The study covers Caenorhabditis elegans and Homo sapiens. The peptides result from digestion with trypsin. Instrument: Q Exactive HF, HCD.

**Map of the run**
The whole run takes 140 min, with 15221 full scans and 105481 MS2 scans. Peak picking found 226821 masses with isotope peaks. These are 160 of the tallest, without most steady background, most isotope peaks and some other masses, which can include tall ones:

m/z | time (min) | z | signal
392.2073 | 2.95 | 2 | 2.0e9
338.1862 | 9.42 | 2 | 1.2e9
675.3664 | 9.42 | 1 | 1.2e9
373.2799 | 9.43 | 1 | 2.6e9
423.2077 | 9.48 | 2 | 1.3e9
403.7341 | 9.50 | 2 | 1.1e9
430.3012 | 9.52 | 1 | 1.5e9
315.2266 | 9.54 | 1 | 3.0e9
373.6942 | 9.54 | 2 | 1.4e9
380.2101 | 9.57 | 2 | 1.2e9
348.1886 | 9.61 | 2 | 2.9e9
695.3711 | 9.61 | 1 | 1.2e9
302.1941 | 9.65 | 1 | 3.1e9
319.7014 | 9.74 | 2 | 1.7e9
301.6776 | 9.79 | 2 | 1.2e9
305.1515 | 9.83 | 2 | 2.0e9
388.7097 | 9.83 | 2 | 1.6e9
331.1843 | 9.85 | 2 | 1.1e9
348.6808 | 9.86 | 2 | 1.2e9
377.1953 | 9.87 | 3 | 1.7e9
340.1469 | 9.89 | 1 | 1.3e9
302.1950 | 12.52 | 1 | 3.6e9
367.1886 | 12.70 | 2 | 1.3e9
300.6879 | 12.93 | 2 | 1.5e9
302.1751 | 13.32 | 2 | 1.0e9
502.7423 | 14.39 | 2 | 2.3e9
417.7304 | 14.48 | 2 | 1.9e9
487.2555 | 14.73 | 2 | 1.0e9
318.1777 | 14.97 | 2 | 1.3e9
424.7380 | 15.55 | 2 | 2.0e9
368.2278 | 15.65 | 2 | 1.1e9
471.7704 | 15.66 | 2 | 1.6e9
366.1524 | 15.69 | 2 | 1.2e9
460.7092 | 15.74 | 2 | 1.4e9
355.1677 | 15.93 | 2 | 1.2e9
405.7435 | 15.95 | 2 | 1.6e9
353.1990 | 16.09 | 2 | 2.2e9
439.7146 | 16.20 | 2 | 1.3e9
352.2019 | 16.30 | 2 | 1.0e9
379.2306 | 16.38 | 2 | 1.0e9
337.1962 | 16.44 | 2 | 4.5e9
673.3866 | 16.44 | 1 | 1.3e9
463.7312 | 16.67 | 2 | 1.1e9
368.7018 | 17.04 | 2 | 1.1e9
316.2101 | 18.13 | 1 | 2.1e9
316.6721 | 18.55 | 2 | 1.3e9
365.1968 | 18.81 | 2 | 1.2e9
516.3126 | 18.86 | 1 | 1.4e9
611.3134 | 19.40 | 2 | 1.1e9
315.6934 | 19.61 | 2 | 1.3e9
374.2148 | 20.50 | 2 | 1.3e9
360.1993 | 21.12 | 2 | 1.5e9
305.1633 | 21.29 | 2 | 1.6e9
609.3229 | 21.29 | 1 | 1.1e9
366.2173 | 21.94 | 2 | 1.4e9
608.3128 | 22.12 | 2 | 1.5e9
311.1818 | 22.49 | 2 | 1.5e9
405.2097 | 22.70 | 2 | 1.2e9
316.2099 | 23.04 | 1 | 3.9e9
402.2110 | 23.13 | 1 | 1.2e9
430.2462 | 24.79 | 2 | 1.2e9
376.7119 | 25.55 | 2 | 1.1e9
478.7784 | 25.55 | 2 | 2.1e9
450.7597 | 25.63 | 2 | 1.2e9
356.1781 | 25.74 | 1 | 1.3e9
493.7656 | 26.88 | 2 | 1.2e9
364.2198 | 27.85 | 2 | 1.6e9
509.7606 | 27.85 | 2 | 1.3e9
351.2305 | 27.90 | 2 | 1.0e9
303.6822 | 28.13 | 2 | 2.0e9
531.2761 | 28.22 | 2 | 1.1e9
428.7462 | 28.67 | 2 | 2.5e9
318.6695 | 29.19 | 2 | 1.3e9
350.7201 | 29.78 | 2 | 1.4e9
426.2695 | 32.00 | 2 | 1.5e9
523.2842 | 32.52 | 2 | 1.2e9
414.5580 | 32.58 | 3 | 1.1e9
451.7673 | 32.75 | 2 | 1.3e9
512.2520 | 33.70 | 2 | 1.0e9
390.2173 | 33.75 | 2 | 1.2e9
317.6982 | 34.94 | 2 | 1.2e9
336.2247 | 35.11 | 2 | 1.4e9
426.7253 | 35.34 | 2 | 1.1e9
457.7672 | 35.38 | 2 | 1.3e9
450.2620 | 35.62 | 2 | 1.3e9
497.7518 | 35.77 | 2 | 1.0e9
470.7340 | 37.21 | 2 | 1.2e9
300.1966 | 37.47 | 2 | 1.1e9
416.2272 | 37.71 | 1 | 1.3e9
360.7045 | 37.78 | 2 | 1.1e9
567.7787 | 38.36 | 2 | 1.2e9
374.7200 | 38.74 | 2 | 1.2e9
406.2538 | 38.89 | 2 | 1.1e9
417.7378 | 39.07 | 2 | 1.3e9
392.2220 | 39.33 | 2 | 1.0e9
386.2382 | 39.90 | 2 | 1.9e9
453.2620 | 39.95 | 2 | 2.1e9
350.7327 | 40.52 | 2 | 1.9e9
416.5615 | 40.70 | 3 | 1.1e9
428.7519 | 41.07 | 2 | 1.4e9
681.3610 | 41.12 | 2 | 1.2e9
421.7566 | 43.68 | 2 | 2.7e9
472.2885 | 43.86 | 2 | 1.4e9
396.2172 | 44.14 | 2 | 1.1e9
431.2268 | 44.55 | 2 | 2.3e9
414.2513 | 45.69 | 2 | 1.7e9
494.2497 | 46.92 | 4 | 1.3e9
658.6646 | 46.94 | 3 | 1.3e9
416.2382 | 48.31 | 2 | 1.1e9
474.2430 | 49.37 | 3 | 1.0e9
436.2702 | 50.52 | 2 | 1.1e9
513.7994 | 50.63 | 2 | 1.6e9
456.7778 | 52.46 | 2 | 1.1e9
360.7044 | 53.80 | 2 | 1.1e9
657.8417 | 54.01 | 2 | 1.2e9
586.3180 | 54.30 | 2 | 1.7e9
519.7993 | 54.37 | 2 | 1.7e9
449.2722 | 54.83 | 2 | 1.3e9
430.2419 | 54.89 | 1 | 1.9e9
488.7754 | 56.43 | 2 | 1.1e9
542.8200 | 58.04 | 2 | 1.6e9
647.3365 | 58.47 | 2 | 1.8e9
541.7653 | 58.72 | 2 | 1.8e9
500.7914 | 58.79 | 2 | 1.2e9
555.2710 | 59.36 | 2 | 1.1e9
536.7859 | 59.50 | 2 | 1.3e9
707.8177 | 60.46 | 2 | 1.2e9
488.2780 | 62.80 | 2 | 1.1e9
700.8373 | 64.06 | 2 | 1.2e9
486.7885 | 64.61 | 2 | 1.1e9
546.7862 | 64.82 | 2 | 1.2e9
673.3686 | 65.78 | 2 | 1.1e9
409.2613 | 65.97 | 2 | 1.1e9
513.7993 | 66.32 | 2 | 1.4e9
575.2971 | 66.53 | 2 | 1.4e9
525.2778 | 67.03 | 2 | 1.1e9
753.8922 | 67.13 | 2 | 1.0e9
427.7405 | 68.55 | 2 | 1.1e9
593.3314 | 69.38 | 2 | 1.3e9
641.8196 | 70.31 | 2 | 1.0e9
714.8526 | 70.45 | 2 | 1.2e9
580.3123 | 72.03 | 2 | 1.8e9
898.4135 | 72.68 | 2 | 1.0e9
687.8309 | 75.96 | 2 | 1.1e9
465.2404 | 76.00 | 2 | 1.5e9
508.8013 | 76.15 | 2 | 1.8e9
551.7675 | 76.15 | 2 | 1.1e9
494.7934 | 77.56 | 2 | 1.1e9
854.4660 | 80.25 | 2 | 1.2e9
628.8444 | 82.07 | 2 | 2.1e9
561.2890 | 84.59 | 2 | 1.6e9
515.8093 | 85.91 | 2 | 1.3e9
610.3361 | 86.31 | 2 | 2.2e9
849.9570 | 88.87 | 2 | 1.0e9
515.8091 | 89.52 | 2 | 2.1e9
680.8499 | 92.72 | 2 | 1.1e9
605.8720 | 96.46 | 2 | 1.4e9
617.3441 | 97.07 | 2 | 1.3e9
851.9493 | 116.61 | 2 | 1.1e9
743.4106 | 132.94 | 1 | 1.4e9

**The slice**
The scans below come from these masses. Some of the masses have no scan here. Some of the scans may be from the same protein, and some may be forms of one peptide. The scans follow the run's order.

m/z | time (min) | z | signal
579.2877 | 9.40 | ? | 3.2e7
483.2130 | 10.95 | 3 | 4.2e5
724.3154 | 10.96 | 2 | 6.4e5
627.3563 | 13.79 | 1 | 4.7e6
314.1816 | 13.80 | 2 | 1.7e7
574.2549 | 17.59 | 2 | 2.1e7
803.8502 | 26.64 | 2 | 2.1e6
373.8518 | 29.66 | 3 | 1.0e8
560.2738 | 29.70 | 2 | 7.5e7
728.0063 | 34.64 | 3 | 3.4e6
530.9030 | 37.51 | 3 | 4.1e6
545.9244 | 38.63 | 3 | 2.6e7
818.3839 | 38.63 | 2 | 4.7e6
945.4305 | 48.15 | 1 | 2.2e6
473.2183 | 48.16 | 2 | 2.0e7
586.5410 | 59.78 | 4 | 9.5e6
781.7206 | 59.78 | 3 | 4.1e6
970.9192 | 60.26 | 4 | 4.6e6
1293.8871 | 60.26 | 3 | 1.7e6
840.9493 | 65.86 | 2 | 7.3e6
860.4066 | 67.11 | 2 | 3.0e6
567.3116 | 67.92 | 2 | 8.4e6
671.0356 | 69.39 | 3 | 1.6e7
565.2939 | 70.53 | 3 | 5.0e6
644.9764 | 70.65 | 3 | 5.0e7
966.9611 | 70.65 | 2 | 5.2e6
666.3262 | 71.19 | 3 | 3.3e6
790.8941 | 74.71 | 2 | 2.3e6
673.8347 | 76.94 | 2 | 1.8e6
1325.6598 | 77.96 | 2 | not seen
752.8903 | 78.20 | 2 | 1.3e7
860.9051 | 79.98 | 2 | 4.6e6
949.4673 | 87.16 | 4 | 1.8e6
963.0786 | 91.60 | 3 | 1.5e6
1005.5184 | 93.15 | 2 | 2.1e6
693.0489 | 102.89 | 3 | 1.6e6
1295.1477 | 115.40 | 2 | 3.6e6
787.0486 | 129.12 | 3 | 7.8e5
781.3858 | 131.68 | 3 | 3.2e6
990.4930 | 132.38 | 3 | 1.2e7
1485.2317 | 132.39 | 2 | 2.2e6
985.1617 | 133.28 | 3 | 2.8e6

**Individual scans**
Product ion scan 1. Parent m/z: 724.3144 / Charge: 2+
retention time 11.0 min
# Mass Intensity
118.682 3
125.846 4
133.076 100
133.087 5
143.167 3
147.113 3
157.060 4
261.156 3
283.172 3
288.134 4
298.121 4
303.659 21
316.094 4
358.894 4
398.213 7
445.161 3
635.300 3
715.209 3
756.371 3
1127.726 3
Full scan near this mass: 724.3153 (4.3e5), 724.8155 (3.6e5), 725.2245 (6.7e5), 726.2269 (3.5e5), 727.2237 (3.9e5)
Sequence: EWM[Oxidation]TQQTEHNK
Confidence: very likely
Not ruled out: none in contention
Ions assigned:
y1: 147.113
y2: 261.156
a2: 288.134
b2-H2O: 298.121
y3: 398.213
b3-H2O: 445.161
y6: 756.371

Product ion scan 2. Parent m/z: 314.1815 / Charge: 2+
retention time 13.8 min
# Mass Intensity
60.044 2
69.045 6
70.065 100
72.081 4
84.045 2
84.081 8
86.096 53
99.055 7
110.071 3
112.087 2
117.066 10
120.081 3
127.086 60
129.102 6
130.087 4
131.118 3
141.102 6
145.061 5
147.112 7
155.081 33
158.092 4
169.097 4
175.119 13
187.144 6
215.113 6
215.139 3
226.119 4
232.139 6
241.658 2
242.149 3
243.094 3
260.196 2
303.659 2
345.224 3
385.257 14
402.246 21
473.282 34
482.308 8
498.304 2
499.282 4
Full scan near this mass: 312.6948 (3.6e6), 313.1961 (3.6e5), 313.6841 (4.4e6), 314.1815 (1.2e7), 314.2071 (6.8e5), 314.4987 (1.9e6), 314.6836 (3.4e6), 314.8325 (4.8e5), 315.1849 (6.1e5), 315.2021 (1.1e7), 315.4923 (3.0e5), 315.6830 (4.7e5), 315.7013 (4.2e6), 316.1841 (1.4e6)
Sequence: GPAGIGR
Confidence: very likely
Not ruled out: none in contention
Ions assigned:
immonium P: 70.065
immonium L/I: 86.096
immonium R-NH3: 112.087
a2: 127.086
PA-CO internal: 141.102
b2: 155.081
y1-NH3: 158.092
PA internal: 169.097
y1: 175.119
y2-NH3: 215.113
b3: 226.119
y2: 232.139
AGI internal: 242.149
y3: 345.224
y4: 402.246
y5: 473.282

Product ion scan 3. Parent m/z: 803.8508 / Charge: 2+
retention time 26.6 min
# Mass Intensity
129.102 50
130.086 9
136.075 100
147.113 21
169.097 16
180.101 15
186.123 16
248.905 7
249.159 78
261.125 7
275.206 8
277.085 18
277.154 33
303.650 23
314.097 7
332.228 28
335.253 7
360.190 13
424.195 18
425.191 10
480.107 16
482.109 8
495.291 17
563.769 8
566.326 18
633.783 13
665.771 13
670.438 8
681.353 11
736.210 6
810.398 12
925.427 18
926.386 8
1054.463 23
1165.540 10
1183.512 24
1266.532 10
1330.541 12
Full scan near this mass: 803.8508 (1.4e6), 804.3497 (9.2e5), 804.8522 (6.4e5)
Sequence: YLM[Oxidation]EEDEDAYK[Carbamidomethyl]K
Confidence: likely
Not ruled out: none in contention
Ions assigned:
y1-H2O: 129.102
y1-NH3: 130.086
immonium Y: 136.075
y1: 147.113
a2: 249.159
LM[Oxidation] internal: 261.125
M[Oxidation]E internal: 277.085
b2: 277.154
y2: 332.228
b3-CH4SO: 360.190
b3: 424.195
y3: 495.291
y4: 566.326
y10(2+): 665.771
y5: 681.353
y6: 810.398
y7: 925.427
y8: 1054.463
y9: 1183.512
y10: 1330.541

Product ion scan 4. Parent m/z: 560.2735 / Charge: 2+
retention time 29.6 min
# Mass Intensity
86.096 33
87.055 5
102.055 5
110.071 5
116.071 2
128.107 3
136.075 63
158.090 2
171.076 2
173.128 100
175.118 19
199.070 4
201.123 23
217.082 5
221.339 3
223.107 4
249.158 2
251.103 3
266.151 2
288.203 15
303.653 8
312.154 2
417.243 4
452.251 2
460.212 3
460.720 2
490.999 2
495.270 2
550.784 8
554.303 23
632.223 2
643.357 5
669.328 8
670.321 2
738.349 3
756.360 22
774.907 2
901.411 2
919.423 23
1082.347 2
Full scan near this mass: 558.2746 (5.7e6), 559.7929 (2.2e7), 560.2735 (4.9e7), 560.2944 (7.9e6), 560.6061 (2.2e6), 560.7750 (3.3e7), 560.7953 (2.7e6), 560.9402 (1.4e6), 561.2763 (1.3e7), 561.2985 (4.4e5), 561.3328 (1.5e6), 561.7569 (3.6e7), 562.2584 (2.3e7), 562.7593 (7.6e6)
Sequence: SLYSDHELR
Confidence: near certain
Not ruled out: none in contention
Ions assigned:
immonium L/I: 86.096
immonium E: 102.055
immonium H: 110.071
immonium Y: 136.075
y1-NH3: 158.090
a2: 173.128
y1: 175.118
b2: 201.123
YS-CO internal: 223.107
YS internal: 251.103
y2: 288.203
y3: 417.243
y7(2+): 460.212
y4: 554.303
y5: 669.328
y6-H2O: 738.349
y6: 756.360
y7-H2O: 901.411
y7: 919.423

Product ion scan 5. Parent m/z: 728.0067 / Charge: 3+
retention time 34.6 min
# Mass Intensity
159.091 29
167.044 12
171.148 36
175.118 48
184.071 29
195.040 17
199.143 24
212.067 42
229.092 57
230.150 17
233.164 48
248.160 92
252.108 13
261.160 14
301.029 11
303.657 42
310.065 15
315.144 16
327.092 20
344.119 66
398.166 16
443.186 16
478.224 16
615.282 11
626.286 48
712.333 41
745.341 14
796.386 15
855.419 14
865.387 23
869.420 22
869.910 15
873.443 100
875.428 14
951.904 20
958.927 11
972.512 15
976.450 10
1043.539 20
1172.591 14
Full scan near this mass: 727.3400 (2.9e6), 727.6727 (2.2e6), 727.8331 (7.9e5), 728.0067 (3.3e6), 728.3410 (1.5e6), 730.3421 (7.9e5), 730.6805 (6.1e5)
Sequence: NNDVWQNHEAVPGRAEDTK at M+2
Confidence: very likely
Not ruled out: NNDVWQN[Deamidated]HEAVPGRAEDTK at M+1 (long shot)
A deamidated peptide is hard to tell from a heavier isotope of the unmodified one.
Ions assigned, assuming the first:
immonium W: 159.091
b2-NH3: 212.067
b2: 229.092
y2-H2O: 230.150
y2: 248.160
NH internal: 252.108
WQ internal: 315.144
b3-NH3: 327.092
b3: 344.119
b4: 443.186
PGRAED internal: 626.286
y8-H2O: 855.419
y15(2+): 869.420
y8: 873.443
y9: 972.512
y17(2+): 976.450
y10: 1043.539
y11: 1172.591

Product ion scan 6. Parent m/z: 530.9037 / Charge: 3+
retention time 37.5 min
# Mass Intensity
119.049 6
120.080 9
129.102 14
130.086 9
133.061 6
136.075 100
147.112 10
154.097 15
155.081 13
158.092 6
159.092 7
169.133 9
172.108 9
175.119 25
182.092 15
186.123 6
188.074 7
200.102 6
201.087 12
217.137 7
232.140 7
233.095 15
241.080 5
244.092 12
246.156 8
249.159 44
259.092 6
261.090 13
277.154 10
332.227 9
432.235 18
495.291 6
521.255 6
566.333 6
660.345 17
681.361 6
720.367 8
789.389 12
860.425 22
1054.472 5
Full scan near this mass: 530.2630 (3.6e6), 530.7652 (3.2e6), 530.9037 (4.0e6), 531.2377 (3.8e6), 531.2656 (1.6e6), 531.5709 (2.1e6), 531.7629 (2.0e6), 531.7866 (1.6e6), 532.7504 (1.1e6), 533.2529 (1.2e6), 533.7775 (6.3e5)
Sequence: YLMEEDEDAYK[Carbamidomethyl]K
Confidence: likely
Not ruled out: none in contention
Ions assigned:
y1-H2O: 129.102
y1-NH3: 130.086
immonium Y: 136.075
y1: 147.112
a2: 249.159
b2: 277.154
y2: 332.227
y3: 495.291
y4: 566.333
y5: 681.361
y8: 1054.472

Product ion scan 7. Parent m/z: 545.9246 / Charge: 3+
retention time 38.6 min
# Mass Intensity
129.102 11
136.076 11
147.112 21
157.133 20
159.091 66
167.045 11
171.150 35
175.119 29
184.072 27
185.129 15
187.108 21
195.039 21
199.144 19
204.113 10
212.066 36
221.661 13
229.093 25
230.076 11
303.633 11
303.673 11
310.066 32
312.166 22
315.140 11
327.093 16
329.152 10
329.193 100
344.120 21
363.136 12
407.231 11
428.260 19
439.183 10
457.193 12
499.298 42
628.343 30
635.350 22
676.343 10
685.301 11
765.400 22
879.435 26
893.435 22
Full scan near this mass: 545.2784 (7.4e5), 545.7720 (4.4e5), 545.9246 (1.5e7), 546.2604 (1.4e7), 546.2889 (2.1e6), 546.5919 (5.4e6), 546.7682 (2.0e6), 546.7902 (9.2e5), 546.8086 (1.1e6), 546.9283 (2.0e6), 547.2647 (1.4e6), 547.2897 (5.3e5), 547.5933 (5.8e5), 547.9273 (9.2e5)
Sequence: NNDVWQNHEAVPGR
Confidence: near certain
Not ruled out: none in contention
Ions assigned:
immonium W: 159.091
y1: 175.119
b2-NH3: 212.066
b2: 229.093
ND internal: 230.076
y3-NH3: 312.166
b3-NH3: 327.093
y3: 329.193
b3: 344.120
y4: 428.260
y5: 499.298
y6: 628.343
y7: 765.400
y8: 879.435

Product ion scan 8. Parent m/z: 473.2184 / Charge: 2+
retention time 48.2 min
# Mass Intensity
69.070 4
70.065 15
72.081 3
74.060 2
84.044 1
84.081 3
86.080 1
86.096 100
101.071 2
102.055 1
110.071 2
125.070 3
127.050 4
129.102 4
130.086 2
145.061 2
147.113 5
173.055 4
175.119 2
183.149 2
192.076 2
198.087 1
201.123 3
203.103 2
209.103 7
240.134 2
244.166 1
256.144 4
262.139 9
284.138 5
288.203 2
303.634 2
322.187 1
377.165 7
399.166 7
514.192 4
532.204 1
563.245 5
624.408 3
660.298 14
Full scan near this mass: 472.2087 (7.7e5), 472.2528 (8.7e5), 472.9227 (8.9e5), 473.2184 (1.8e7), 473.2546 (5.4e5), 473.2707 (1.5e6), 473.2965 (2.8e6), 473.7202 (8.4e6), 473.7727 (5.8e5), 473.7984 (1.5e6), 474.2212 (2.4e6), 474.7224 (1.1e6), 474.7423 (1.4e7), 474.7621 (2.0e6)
Sequence: GDIPWDDK
Confidence: near certain
Not ruled out: none in contention
Ions assigned:
immonium P: 70.065
immonium K-NH3: 84.081
immonium L/I: 86.096
y1-H2O: 129.102
y1-NH3: 130.086
a2: 145.061
y1: 147.113
b2: 173.055
PW-CO internal: 256.144
y2: 262.139
PW internal: 284.138
y3: 377.165
PWD internal: 399.166
PWDD internal: 514.192
y4: 563.245
y5: 660.298

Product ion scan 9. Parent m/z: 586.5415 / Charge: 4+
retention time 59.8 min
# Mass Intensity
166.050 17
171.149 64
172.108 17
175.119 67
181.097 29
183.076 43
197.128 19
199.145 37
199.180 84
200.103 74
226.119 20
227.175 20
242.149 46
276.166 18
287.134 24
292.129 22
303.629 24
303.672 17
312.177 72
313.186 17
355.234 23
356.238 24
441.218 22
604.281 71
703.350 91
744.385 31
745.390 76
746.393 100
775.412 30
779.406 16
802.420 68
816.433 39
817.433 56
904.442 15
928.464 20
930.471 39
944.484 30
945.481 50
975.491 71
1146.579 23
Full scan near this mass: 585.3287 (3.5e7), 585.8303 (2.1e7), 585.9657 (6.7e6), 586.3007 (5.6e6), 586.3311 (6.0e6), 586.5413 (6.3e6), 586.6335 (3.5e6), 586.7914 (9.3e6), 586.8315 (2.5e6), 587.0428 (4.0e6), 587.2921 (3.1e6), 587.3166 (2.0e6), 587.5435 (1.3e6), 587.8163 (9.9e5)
Sequence: YQQHQESLSAQLQVVYEHR
Confidence: very likely
Not ruled out: none in contention
Ions assigned:
y1: 175.119
SAQ internal: 287.134
b2: 292.129
y2: 312.177
AQL internal: 313.186
y3: 441.218
y4: 604.281
y5: 703.350
y6: 802.420
y7: 930.471

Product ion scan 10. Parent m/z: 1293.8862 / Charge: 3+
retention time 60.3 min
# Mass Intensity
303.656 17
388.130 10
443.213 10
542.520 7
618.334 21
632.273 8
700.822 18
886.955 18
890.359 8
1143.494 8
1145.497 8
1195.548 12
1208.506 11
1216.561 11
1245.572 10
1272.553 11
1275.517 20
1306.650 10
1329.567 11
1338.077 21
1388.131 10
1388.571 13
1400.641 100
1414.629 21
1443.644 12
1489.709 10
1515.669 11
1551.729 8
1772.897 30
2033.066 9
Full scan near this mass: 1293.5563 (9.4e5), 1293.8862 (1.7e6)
Sequence: ALEEEEM[Oxidation]EQVGQAEHLEEEHDPSPEEQDREWK at M+1
Confidence: toss-up
Not ruled out: none in contention
Ions assigned:
b4: 443.213
y4: 618.334
y11(2+): 700.822
y18(2+): 1145.497
y9: 1216.561
y22-NH3(2+): 1329.567
y22(2+): 1338.077
y11: 1400.641
y12: 1515.669

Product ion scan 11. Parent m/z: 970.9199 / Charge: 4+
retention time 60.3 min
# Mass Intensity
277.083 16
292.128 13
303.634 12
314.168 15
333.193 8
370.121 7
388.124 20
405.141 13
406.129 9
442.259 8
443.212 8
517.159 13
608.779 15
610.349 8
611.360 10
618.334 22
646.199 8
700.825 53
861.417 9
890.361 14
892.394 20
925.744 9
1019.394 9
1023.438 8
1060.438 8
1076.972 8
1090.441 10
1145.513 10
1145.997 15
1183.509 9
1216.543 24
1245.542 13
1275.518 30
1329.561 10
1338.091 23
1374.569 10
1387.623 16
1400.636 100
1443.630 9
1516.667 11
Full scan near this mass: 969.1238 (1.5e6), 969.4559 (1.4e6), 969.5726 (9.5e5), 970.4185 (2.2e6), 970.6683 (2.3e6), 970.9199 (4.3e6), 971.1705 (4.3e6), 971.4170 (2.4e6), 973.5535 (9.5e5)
Sequence: ALEEEEM[Oxidation]EQVGQAEHLEEEHDPSPEEQDREWK at M+2
Confidence: very likely
Not ruled out: none in contention
Ions assigned:
EM[Oxidation] internal: 277.083
b3: 314.168
y2: 333.193
M[Oxidation]EQ internal: 405.141
EEM[Oxidation] internal: 406.129
b4: 443.212
y9(2+): 608.779
y4: 618.334
y11(2+): 700.825
y6: 861.417
y22(3+): 892.394
y17(2+): 1076.972
y18(2+): 1145.513
y9: 1216.543
y20(2+): 1245.542
y22-NH3(2+): 1329.561
y22(2+): 1338.091
y23(2+): 1387.623
y11: 1400.636

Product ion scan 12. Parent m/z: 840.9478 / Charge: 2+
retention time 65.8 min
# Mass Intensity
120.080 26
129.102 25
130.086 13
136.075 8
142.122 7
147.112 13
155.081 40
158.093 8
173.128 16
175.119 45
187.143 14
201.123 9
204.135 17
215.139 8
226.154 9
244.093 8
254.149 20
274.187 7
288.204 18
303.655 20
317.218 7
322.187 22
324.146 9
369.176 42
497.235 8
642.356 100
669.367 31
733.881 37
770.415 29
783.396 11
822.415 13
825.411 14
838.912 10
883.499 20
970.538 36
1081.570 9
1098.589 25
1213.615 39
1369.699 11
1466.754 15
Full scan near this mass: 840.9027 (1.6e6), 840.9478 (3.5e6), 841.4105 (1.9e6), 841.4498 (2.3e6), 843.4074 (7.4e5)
Sequence: LTPGVDQSLQPQELR
Confidence: near certain
Not ruled out: none in contention
Ions assigned:
PG internal: 155.081
y1-NH3: 158.093
SL-CO internal: 173.128
y1: 175.119
a2: 187.143
SL internal: 201.123
b2: 215.139
DQ internal: 244.093
PGV internal: 254.149
y2: 288.204
PGVD internal: 369.176
PGVDQ internal: 497.235
y5: 642.356
y13(2+): 733.881
y6: 770.415
y7: 883.499
y8: 970.538
y9-NH3: 1081.570
y9: 1098.589
y10: 1213.615
y12: 1369.699
y13: 1466.754

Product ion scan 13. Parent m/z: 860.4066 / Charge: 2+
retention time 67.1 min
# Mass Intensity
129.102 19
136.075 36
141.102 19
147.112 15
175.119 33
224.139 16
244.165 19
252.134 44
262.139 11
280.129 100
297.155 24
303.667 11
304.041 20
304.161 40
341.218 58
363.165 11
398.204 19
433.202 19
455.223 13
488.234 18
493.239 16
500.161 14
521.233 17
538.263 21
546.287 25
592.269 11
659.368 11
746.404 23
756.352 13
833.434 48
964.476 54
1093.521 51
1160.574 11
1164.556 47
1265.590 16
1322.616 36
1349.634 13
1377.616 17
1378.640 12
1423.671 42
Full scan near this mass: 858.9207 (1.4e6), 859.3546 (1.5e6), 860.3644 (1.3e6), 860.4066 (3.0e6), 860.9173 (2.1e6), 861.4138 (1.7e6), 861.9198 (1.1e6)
Sequence: KPENSAESNTEETKR
Confidence: very likely
Not ruled out: none in contention
Ions assigned:
y1: 175.119
b10-NH3(2+): 521.233
b5-H2O: 538.263
b7: 756.352
y8: 964.476
y9: 1093.521
y10: 1164.556

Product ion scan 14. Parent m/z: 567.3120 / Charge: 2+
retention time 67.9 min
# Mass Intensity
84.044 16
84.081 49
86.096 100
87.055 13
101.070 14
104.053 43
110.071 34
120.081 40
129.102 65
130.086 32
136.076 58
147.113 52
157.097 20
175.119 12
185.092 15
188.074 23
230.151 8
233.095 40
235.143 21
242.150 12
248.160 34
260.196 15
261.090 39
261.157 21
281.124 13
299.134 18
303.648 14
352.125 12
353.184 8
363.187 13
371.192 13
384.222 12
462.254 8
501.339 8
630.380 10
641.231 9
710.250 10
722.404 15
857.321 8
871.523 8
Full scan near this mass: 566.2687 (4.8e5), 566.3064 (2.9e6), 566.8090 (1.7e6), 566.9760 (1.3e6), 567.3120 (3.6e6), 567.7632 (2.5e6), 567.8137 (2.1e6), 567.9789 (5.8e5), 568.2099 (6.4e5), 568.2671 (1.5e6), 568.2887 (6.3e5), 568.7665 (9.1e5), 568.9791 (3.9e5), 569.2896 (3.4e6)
Sequence: PSNIFLVDTK
Confidence: near certain
Not ruled out: none in contention
Ions assigned:
immonium K-NH3: 84.081
immonium L/I: 86.096
immonium N: 87.055
immonium F: 120.081
y1-H2O: 129.102
y1-NH3: 130.086
y1: 147.113
a2: 157.097
b2: 185.092
y2-H2O: 230.151
y2: 248.160
b3-H2O: 281.124
b3: 299.134
y3: 363.187
y4: 462.254
y6: 722.404

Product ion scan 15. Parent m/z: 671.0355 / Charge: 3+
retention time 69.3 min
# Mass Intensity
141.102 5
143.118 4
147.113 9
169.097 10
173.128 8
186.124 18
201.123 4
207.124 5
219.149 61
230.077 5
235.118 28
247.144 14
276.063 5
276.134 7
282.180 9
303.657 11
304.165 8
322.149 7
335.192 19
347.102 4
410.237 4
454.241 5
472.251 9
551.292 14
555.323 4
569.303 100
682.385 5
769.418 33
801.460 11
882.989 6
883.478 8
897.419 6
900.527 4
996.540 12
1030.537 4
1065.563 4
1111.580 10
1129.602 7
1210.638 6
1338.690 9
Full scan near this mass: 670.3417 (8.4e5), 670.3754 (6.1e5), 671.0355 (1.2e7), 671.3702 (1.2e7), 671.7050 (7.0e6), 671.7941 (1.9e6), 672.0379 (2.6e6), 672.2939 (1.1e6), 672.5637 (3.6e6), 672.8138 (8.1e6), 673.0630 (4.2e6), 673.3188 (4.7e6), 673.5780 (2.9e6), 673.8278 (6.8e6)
Sequence: VFGALK[Carbamidomethyl]GAVDGGLSIPHSTK
Confidence: likely
Not ruled out: none in contention
Ions assigned:
y1: 147.113
LS-CO internal: 173.128
LS internal: 201.123
PH-CO internal: 207.124
a2: 219.149
DGG internal: 230.077
PH internal: 235.118
b2: 247.144
FGA internal: 276.134
b3: 304.165
PHS internal: 322.149
y3: 335.192
y4-H2O: 454.241
y4: 472.251
y5-H2O: 551.292
y5: 569.303
y6: 682.385
y7: 769.418
b8: 801.460
y18(2+): 882.989
b9: 900.527
y10: 996.540
y11: 1111.580
b12: 1129.602
y12: 1210.638
y14: 1338.690

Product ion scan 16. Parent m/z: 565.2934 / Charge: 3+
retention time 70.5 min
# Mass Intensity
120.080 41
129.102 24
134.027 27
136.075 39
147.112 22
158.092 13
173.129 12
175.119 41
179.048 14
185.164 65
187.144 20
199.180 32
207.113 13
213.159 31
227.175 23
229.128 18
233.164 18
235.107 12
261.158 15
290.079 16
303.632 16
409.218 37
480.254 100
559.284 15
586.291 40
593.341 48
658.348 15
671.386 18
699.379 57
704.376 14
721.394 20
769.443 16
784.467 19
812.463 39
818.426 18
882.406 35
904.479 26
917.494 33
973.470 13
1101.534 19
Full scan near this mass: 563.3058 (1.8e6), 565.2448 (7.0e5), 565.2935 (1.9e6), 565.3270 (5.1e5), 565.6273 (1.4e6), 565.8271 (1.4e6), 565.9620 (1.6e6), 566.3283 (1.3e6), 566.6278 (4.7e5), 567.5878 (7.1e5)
Sequence: VTNRDIIC[Carbamidomethyl]Q[Deamidated]IAYAR
Confidence: very likely
Not ruled out: none in contention
Ions assigned:
immonium Y: 136.075
y1-NH3: 158.092
a2: 173.129
y1: 175.119
II-CO internal: 199.180
AY-CO internal: 207.113
II internal: 227.175
y2-NH3: 229.128
AY internal: 235.107
C[Carbamidomethyl]Q[Deamidated] internal: 290.079
y3: 409.218
y4: 480.254
precursor-H2O(3+): 559.284
b5: 586.291
y5: 593.341
a6: 671.386
b6: 699.379
a7: 784.467
b7: 812.463
y7: 882.406
b9: 1101.534

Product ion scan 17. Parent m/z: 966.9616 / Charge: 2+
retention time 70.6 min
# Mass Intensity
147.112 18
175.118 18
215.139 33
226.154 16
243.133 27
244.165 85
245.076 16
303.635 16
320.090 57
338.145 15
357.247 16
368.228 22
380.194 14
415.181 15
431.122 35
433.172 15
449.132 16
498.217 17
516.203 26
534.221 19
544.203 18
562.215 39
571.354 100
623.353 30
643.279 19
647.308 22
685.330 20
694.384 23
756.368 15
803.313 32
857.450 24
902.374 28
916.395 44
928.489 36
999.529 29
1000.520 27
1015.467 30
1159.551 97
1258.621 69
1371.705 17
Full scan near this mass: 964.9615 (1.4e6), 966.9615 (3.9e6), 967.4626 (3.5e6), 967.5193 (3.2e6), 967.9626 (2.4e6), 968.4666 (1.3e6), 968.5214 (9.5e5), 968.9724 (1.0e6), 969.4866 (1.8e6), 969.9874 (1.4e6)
Sequence: IEGDM[Oxidation]IVC[Carbamidomethyl]AAYAHELPK
Confidence: near certain
Not ruled out: none in contention
Ions assigned:
y1: 147.112
a2: 215.139
y2-H2O: 226.154
b2: 243.133
y2: 244.165
GDM[Oxidation] internal: 320.090
AHE internal: 338.145
y3: 357.247
HEL internal: 380.194
b4: 415.181
GDM[Oxidation]I internal: 433.172
EGDM[Oxidation] internal: 449.132
b5-CH4SO: 498.217
a5: 534.221
b5-H2O: 544.203
b5: 562.215
y5: 623.353
y6: 694.384
y7: 857.450
b8-H2O: 916.395
y8: 928.489
y9: 999.529
y10: 1159.551
y11: 1258.621
y12: 1371.705

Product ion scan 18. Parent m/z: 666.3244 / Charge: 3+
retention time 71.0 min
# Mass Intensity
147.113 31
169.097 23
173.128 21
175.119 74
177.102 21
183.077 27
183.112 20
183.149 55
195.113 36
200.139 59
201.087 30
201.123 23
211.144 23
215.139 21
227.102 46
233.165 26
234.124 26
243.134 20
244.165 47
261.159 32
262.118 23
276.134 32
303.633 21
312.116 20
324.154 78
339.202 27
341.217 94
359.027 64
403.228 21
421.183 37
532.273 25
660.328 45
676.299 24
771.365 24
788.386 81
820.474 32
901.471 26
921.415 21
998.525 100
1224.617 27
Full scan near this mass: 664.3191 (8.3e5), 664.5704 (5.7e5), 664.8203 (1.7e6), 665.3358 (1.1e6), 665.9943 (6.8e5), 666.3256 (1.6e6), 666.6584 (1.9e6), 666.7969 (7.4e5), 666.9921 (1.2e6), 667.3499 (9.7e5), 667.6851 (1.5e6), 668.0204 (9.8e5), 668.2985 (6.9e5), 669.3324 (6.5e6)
Sequence: EAEFQAPPEPIQQEVER
Confidence: near certain
Not ruled out: none in contention
Ions assigned:
y1: 175.119
b2-H2O: 183.077
b2: 201.087
b3-H2O: 312.116
PPE internal: 324.154
PIQ internal: 339.202
y3: 403.228
y4: 532.273
y5: 660.328
b6: 676.299
y6-NH3: 771.365
y6: 788.386
y7: 901.471
y8: 998.525
y10: 1224.617

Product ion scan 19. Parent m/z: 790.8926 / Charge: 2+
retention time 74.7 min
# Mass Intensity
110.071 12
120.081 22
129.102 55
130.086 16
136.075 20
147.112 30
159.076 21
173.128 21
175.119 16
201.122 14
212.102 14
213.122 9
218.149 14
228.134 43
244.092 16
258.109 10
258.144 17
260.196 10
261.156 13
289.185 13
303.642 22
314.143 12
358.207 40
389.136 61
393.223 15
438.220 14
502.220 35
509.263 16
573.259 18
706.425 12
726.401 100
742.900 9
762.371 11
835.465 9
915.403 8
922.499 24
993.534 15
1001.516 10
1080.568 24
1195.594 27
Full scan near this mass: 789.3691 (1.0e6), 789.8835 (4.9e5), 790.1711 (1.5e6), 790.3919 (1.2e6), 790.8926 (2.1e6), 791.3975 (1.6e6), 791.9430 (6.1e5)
Sequence: SAVQDSASESLIAFR
Confidence: very likely
Not ruled out: none in contention
Ions assigned:
immonium F: 120.081
b2: 159.076
y1: 175.119
b3: 258.144
y3: 393.223
y6: 706.425
y7: 835.465
y8: 922.499
y9: 993.534
y10: 1080.568
y11: 1195.594

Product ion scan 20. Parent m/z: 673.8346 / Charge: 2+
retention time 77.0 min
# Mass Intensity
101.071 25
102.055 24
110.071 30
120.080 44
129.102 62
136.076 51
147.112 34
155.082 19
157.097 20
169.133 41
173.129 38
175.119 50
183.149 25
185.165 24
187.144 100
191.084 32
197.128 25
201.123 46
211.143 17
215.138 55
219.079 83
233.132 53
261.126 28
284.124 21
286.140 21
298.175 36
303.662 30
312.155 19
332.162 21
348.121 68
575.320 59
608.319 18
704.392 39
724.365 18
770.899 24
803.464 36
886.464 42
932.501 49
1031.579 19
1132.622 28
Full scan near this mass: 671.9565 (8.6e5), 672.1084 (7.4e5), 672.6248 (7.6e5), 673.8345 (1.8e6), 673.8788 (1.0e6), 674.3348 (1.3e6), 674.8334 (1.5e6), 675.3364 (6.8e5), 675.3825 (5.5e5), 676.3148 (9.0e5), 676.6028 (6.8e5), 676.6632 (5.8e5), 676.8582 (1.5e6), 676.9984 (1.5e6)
Sequence: M[Oxidation]AELPVDPMLSK
Confidence: very likely
Not ruled out: none in contention
Ions assigned:
immonium E: 102.055
y1-H2O: 129.102
y1: 147.112
b2-CH4SO: 155.082
a2: 191.084
b2: 219.079
b3-CH4SO: 284.124
PVD internal: 312.155
MLS internal: 332.162
b3: 348.121
y5: 575.320
y8: 886.464
Further peaks fit a co-eluting peptide: TLTVEVSVETIR [z=2] - y1 175.119, b2 215.138, y6 704.392, y7 803.464, y8 932.501, y10 1132.622

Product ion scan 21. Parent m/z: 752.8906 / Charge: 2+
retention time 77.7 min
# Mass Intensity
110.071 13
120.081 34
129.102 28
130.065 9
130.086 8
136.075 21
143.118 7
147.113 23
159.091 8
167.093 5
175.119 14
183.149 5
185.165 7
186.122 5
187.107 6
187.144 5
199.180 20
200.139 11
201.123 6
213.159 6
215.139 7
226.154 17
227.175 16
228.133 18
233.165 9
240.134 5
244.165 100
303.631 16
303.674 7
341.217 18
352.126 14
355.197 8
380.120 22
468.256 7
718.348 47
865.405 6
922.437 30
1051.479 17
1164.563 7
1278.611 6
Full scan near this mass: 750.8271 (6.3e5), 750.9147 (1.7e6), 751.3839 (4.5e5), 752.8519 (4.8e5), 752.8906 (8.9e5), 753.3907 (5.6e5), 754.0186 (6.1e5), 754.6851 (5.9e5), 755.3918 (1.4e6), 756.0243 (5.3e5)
Sequence: LLNLEGFPSGSQSR
Confidence: near certain
Not ruled out: none in contention
Ions assigned:
immonium F: 120.081
y1: 175.119
a2: 199.180
b2: 227.175
b3: 341.217
y7: 718.348
y9: 922.437
y10: 1051.479
y11: 1164.563
y12: 1278.611

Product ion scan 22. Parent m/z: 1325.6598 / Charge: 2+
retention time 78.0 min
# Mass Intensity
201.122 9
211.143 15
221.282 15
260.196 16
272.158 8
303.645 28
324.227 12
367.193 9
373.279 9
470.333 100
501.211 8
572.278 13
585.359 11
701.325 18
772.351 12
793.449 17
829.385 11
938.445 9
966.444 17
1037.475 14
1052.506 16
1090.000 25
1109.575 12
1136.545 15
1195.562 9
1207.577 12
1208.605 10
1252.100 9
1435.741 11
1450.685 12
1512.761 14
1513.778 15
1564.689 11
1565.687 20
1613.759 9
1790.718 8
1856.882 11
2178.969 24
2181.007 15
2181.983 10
Sequence: TVAYHEAGHAVAGWYLEHADPLLK at M+2
Confidence: near certain
Not ruled out: none in contention
Ions assigned:
b2: 201.122
PL internal: 211.143
y2: 260.196
b3: 272.158
PLL internal: 324.227
y3: 373.279
y4: 470.333
b5: 572.278
y5: 585.359
b6: 701.325
b7: 772.351
y7: 793.449
b8: 829.385
a9: 938.445
b9: 966.444
b10: 1037.475
b20(2+): 1090.000
b11: 1136.545
b12: 1207.577
b14: 1450.685
y13: 1512.761
b15: 1613.759
b20: 2178.969

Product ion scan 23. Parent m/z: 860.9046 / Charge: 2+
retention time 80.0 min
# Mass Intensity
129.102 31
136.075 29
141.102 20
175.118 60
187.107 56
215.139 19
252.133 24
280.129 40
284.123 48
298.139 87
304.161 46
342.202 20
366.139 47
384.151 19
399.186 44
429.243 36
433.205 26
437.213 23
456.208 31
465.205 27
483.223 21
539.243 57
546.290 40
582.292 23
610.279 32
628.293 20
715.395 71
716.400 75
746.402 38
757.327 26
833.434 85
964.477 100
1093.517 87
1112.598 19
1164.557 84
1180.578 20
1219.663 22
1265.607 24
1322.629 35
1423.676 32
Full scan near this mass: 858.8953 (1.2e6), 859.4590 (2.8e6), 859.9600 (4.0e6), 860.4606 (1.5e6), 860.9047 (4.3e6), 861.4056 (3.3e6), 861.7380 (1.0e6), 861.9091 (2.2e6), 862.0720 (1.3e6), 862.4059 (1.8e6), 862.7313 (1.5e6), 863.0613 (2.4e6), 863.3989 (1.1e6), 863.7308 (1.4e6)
Sequence: KPEN[Deamidated]SAESNTEETKR
Confidence: toss-up
Not ruled out: none in contention
Ions assigned:
y1: 175.118
b5-H2O: 539.243
b6-H2O: 610.279
b6: 628.293
b7: 757.327
y8: 964.477
y9: 1093.517
y10: 1164.557

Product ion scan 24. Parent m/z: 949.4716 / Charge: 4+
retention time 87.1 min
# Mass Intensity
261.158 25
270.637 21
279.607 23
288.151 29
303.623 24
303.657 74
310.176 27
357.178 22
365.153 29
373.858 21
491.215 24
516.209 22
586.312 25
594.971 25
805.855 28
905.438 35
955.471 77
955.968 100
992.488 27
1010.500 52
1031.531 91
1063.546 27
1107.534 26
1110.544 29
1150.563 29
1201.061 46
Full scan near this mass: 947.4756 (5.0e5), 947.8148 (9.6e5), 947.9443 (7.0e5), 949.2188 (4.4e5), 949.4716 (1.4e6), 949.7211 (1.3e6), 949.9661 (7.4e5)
Sequence: not identified

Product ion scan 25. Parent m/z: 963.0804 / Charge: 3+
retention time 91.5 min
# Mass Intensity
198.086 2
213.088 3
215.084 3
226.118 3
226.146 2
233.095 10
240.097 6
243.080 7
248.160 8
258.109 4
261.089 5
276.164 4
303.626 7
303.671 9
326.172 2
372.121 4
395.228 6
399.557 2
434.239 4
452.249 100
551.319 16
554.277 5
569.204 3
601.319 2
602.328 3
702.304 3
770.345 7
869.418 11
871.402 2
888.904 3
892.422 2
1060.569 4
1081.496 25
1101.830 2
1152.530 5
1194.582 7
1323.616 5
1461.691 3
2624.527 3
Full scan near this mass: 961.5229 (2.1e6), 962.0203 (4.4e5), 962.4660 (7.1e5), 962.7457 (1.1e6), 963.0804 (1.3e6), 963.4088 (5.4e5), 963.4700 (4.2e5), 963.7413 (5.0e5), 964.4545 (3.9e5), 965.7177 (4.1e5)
Sequence: EMEQSM[Oxidation]NMLNSNHELPDVSEFMTR at M+2
Confidence: toss-up
Not ruled out: EMEQSMNM[Oxidation]LNSNHELPDVSEFMTR at M+2 (toss-up)
Positional isomers that this scan does not fully resolve.
Ions assigned, assuming the first:
a2: 233.095
b2-H2O: 243.080
b2: 261.089
y2: 276.164
LPD internal: 326.172
b3-H2O: 372.121
y4: 554.277
y6: 770.345
y7: 869.418
y9: 1081.496
y10: 1194.582
y11: 1323.616

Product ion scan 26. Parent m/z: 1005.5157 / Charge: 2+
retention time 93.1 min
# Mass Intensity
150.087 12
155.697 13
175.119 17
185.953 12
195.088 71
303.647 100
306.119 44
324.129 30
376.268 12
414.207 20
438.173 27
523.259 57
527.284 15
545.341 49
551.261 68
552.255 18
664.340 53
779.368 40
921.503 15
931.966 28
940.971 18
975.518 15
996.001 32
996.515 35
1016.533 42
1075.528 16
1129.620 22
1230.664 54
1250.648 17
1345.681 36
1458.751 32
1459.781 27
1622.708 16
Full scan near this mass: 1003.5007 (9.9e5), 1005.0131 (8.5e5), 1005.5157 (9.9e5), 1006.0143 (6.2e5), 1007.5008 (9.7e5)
Sequence: HGENIIDTLGAEVDRLEK at M+1
Confidence: near certain
Not ruled out: none in contention
Ions assigned:
b2: 195.088
b3-H2O: 306.119
b3: 324.129
b4: 438.173
a5: 523.259
y4: 545.341
b5: 551.261
b6: 664.340
b7: 779.368
b17(2+): 931.966
precursor-NH3(2+): 996.515
y9: 1016.533
y10: 1129.620
y11: 1230.664
y12: 1345.681

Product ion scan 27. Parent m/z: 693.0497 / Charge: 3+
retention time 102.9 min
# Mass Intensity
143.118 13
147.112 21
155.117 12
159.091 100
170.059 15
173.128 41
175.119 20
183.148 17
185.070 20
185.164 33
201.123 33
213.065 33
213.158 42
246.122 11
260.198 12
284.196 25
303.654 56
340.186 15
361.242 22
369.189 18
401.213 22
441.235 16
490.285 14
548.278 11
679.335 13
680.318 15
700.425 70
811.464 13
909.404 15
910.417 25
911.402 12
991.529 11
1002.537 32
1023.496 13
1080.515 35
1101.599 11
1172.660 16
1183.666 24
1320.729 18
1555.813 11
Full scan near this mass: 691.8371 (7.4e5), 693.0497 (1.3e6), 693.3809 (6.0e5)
Sequence: LSWASLVHGGGALQPIETLK
Confidence: very likely
Not ruled out: none in contention
Ions assigned:
y1: 147.112
immonium W: 159.091
a2: 173.128
LV-CO internal: 185.164
b2: 201.123
LV internal: 213.158
y2: 260.198
PIE internal: 340.186
y3: 361.242
b3-H2O: 369.189
PIET internal: 441.235
y4: 490.285
y6: 700.425
y7-NH3: 811.464
y12: 1183.666
y13: 1320.729

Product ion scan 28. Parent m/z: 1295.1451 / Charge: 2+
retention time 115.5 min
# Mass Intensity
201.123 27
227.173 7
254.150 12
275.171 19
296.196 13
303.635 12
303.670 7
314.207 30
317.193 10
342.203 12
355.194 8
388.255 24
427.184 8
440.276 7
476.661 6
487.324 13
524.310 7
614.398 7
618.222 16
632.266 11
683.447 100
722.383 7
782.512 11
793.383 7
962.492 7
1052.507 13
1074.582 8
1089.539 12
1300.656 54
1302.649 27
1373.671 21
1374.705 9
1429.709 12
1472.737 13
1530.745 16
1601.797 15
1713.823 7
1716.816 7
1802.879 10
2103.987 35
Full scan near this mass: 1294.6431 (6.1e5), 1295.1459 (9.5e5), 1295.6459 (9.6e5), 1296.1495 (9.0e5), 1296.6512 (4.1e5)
Sequence: LASLTPGFSGADVANVC[Carbamidomethyl]N[Deamidated]EAALIAAR
Confidence: likely
Not ruled out: none in contention
Ions assigned:
b3-H2O: 254.150
y3: 317.193
y6: 614.398
y21(2+): 1052.507
y10: 1089.539
y12: 1302.649
y13: 1373.671
y14: 1472.737
y18: 1802.879
y21: 2103.987

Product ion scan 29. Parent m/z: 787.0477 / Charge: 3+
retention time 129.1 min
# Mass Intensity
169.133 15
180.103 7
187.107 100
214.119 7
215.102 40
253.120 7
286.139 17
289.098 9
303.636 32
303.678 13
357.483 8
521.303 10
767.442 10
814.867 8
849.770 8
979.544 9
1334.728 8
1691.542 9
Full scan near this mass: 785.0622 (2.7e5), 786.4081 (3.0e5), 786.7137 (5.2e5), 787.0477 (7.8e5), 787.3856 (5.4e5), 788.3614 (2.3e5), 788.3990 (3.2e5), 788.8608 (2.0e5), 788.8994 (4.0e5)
Sequence: DVAGC[Carbamidomethyl]EEAKLEIM[Oxidation]EFVNFLK at M+1
Confidence: toss-up
Not ruled out: DVAGC[Carbamidomethyl]EEAKIEIM[Oxidation]EFVNFLK at M+1 (long shot)
I/L variants: identical fragment masses.
Ions assigned, assuming the first:
a2: 187.107
VN internal: 214.119
b2: 215.102
b3: 286.139
AGC[Carbamidomethyl] internal: 289.098
y4: 521.303
y6: 767.442
y11-CH4SO: 1334.728

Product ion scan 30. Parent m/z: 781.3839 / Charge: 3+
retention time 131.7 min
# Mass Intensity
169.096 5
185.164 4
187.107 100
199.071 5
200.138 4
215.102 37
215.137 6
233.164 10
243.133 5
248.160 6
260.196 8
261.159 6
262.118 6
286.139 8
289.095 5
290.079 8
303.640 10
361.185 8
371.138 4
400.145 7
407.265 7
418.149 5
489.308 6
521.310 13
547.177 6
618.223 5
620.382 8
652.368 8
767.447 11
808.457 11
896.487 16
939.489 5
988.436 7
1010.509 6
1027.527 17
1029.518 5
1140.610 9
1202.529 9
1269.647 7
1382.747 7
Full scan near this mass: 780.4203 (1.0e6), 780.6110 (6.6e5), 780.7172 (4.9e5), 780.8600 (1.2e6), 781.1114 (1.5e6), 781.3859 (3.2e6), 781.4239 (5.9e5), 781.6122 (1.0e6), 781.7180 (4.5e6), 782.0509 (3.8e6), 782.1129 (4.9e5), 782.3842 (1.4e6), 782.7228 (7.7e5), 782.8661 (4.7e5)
Sequence: DVAGC[Carbamidomethyl]EEAKLEIMEFVNFLK
Confidence: toss-up
Not ruled out: DVAGC[Carbamidomethyl]EEAKIEIMEFVNFLK (toss-up)
I/L variants: identical fragment masses.
Ions assigned, assuming the first:
a2: 187.107
AK internal: 200.138
b2: 215.102
LE-CO internal: 215.137
LE internal: 243.133
y2: 260.196
y4(2+): 261.159
NF internal: 262.118
b3: 286.139
AGC[Carbamidomethyl] internal: 289.095
C[Carbamidomethyl]E internal: 290.079
FVN internal: 361.185
y3: 407.265
y4: 521.310
y5: 620.382
y6: 767.447
y7: 896.487
y8-NH3: 1010.509
y8: 1027.527
y9: 1140.610
b11: 1202.529
y10: 1269.647
y11: 1382.747

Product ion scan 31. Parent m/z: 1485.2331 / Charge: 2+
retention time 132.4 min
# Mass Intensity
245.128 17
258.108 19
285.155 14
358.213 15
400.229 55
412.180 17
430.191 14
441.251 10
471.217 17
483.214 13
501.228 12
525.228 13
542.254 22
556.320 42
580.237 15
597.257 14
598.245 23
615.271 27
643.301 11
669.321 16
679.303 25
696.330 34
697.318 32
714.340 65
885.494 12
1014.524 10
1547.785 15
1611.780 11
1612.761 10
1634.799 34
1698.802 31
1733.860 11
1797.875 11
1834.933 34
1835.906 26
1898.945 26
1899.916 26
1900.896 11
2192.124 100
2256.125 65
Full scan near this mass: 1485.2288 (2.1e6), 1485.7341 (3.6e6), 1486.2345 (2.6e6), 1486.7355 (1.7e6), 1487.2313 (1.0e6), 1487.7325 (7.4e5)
Sequence: ATAGEANVPFITVSGSEFLEM[Oxidation]FVGVGPAR
Confidence: very likely
Not ruled out: none in contention
Ions assigned:
PF internal: 245.128
AGE internal: 258.108
ANV internal: 285.155
PFI internal: 358.213
y4: 400.229
b5-H2O: 412.180
b5: 430.191
b6-H2O: 483.214
b6: 501.228
y6: 556.320
b7-H2O: 597.257
b7-NH3: 598.245
b7: 615.271
b8-H2O: 696.330
b8-NH3: 697.318
b8: 714.340
y9-CH4SO: 885.494
y15-CH4SO: 1547.785
y15: 1611.780
y16: 1698.802
y17: 1797.875
y18-CH4SO: 1834.933
y18: 1898.945
y21-CH4SO: 2192.124
y21: 2256.125

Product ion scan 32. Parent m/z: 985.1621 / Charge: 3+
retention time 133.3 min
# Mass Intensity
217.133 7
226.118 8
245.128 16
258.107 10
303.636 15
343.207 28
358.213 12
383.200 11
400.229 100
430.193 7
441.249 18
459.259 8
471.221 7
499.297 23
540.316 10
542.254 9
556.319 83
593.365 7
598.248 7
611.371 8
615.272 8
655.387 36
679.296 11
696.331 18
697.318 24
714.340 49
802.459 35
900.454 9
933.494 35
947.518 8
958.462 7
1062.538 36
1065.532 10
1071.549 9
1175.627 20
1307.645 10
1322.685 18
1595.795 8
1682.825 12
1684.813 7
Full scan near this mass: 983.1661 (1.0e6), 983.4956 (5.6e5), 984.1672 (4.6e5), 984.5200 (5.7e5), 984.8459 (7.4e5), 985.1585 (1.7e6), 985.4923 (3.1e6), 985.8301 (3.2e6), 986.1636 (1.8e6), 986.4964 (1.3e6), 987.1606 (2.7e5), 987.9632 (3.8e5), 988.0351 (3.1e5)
Compared with scan 31, the neutral mass is about 15.99 Da lighter. The peaks in common include scan 31's b5, b7, b8, y4 and y6. Shifted by that mass: scan 31's y15 to 1595.795, y16 to 1682.825.
Sequence: ATAGEANVPFITVSGSEFLEMFVGVGPAR
Confidence: near certain
Not ruled out: none in contention
Ions assigned:
PF-CO internal: 217.133
b3-H2O: 226.118
PF internal: 245.128
AGE internal: 258.107
y3: 343.207
PFI internal: 358.213
y4-NH3: 383.200
y4: 400.229
b5: 430.193
PFIT internal: 459.259
y5: 499.297
y6: 556.319
b7-NH3: 598.248
b7: 615.272
y7: 655.387
b8-H2O: 696.331
b8-NH3: 697.318
b8: 714.340
y8: 802.459
y9: 933.494
b10: 958.462
y10: 1062.538
b11: 1071.549
y11: 1175.627
y12: 1322.685
y15: 1595.795
y16: 1682.825

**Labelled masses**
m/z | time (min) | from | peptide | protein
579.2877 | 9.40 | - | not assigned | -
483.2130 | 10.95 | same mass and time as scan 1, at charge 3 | EWM[Oxidation]TQQTEHNK | SUPV3L1
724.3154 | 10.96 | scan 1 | EWM[Oxidation]TQQTEHNK | SUPV3L1
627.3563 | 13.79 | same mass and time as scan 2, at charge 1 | GPAGIGR | AFG3L2 (or a close relative)
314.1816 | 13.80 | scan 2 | GPAGIGR | AFG3L2 (or a close relative)
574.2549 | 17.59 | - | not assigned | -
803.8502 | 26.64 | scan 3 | YLM[Oxidation]EEDEDAYK[Carbamidomethyl]K (uncertain) | RPL5, if the peptide is right
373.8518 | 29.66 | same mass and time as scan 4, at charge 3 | SLYSDHELR | MRPL46
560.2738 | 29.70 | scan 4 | SLYSDHELR | MRPL46
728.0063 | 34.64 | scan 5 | NNDVWQNHEAVPGRAEDTK at M+2 | GOLIM4
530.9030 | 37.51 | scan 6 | YLMEEDEDAYK[Carbamidomethyl]K (uncertain) | RPL5, if the peptide is right
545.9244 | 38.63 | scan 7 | NNDVWQNHEAVPGR | GOLIM4
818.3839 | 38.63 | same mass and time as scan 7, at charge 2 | NNDVWQNHEAVPGR | GOLIM4
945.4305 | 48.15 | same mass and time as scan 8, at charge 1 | GDIPWDDK | AFG3L2
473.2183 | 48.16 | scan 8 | GDIPWDDK | AFG3L2
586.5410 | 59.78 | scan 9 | YQQHQESLSAQLQVVYEHR | GOLIM4
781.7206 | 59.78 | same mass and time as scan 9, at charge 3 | YQQHQESLSAQLQVVYEHR | GOLIM4
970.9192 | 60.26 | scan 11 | ALEEEEM[Oxidation]EQVGQAEHLEEEHDPSPEEQDREWK at M+2 | GOLIM4
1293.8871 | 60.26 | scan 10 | ALEEEEM[Oxidation]EQVGQAEHLEEEHDPSPEEQDREWK at M+1 (uncertain) | GOLIM4, if the peptide is right
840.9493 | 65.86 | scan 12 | LTPGVDQSLQPQELR | SLC25A43
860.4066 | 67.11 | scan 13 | KPENSAESNTEETKR | SAAL1
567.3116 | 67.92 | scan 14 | PSNIFLVDTK | EIF2AK2
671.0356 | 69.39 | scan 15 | VFGALK[Carbamidomethyl]GAVDGGLSIPHSTK (uncertain) | RPL5, if the peptide is right
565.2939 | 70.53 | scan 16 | VTNRDIIC[Carbamidomethyl]Q[Deamidated]IAYAR | RPL5
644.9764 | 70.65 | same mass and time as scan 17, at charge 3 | IEGDM[Oxidation]IVC[Carbamidomethyl]AAYAHELPK | RPL5
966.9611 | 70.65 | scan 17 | IEGDM[Oxidation]IVC[Carbamidomethyl]AAYAHELPK | RPL5
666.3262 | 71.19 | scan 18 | EAEFQAPPEPIQQEVER | GOLIM4
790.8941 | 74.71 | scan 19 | SAVQDSASESLIAFR | KIAA1328
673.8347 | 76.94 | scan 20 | M[Oxidation]AELPVDPMLSK | DHX16
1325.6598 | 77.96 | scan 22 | TVAYHEAGHAVAGWYLEHADPLLK at M+2 | AFG3L2
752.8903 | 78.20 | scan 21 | LLNLEGFPSGSQSR | SUPV3L1
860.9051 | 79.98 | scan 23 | KPEN[Deamidated]SAESNTEETKR (only a guess) | SAAL1, if the peptide is right
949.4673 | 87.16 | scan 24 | not assigned | -
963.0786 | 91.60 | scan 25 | EMEQSM[Oxidation]NMLNSNHELPDVSEFMTR at M+2 (only a guess) | EMC7, if the peptide is right
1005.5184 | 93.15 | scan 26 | HGENIIDTLGAEVDRLEK at M+1 | SLC30A9
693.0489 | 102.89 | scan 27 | LSWASLVHGGGALQPIETLK | KIAA1328
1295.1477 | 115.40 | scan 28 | LASLTPGFSGADVANVC[Carbamidomethyl]N[Deamidated]EAALIAAR (uncertain) | AFG3L2, if the peptide is right
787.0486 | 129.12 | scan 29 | DVAGC[Carbamidomethyl]EEAKLEIM[Oxidation]EFVNFLK at M+1 (only a guess) | AFG3L2 (or a close relative), if the peptide is right
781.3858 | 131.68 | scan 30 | DVAGC[Carbamidomethyl]EEAKLEIMEFVNFLK (I or L uncertain) | AFG3L2 (or a close relative)
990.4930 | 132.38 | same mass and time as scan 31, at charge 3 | ATAGEANVPFITVSGSEFLEM[Oxidation]FVGVGPAR | AFG3L2 (or a close relative)
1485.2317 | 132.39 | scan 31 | ATAGEANVPFITVSGSEFLEM[Oxidation]FVGVGPAR | AFG3L2 (or a close relative)
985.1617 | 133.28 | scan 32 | ATAGEANVPFITVSGSEFLEMFVGVGPAR | AFG3L2 (or a close relative)

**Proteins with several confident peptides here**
- Scans 1 and 21: 2 peptides of ATP-dependent RNA helicase SUPV3L1, mitochondrial (SUPV3L1, Q8IYB8, Homo sapiens). These scans cover residues 685-698 and 754-764 of its 786 residues.
- Scans 2, 8, 22, 30, 31 and 32: 5 peptides of Mitochondrial inner membrane m-AAA protease component AFG3L2 (AFG3L2, Q9Y4W6, Homo sapiens). These scans cover residues 134-141, 274-280, 309-328, 360-388 and 570-593 of its 797 residues. 3 of the peptides could also come from a close relative. Scans 28 and 29 may belong here too.
- Scans 5, 7, 9, 11 and 18: 5 peptides of Golgi integral membrane protein 4 (GOLIM4, O00461, Homo sapiens). These scans cover residues 50-68, 285-303, 311-327 and 342-373 of its 696 residues. Scan 10 may belong here too.
- Scans 16 and 17: 2 peptides of Large ribosomal subunit protein uL18 (RPL5, P46777, Homo sapiens). These scans cover residues 55-85 of its 297 residues. Scans 3, 6 and 15 may belong here too.
- Scans 19 and 27: 2 peptides of Protein hinderin (KIAA1328, Q86T90, Homo sapiens). These scans cover residues 229-243 and 340-359 of its 577 residues.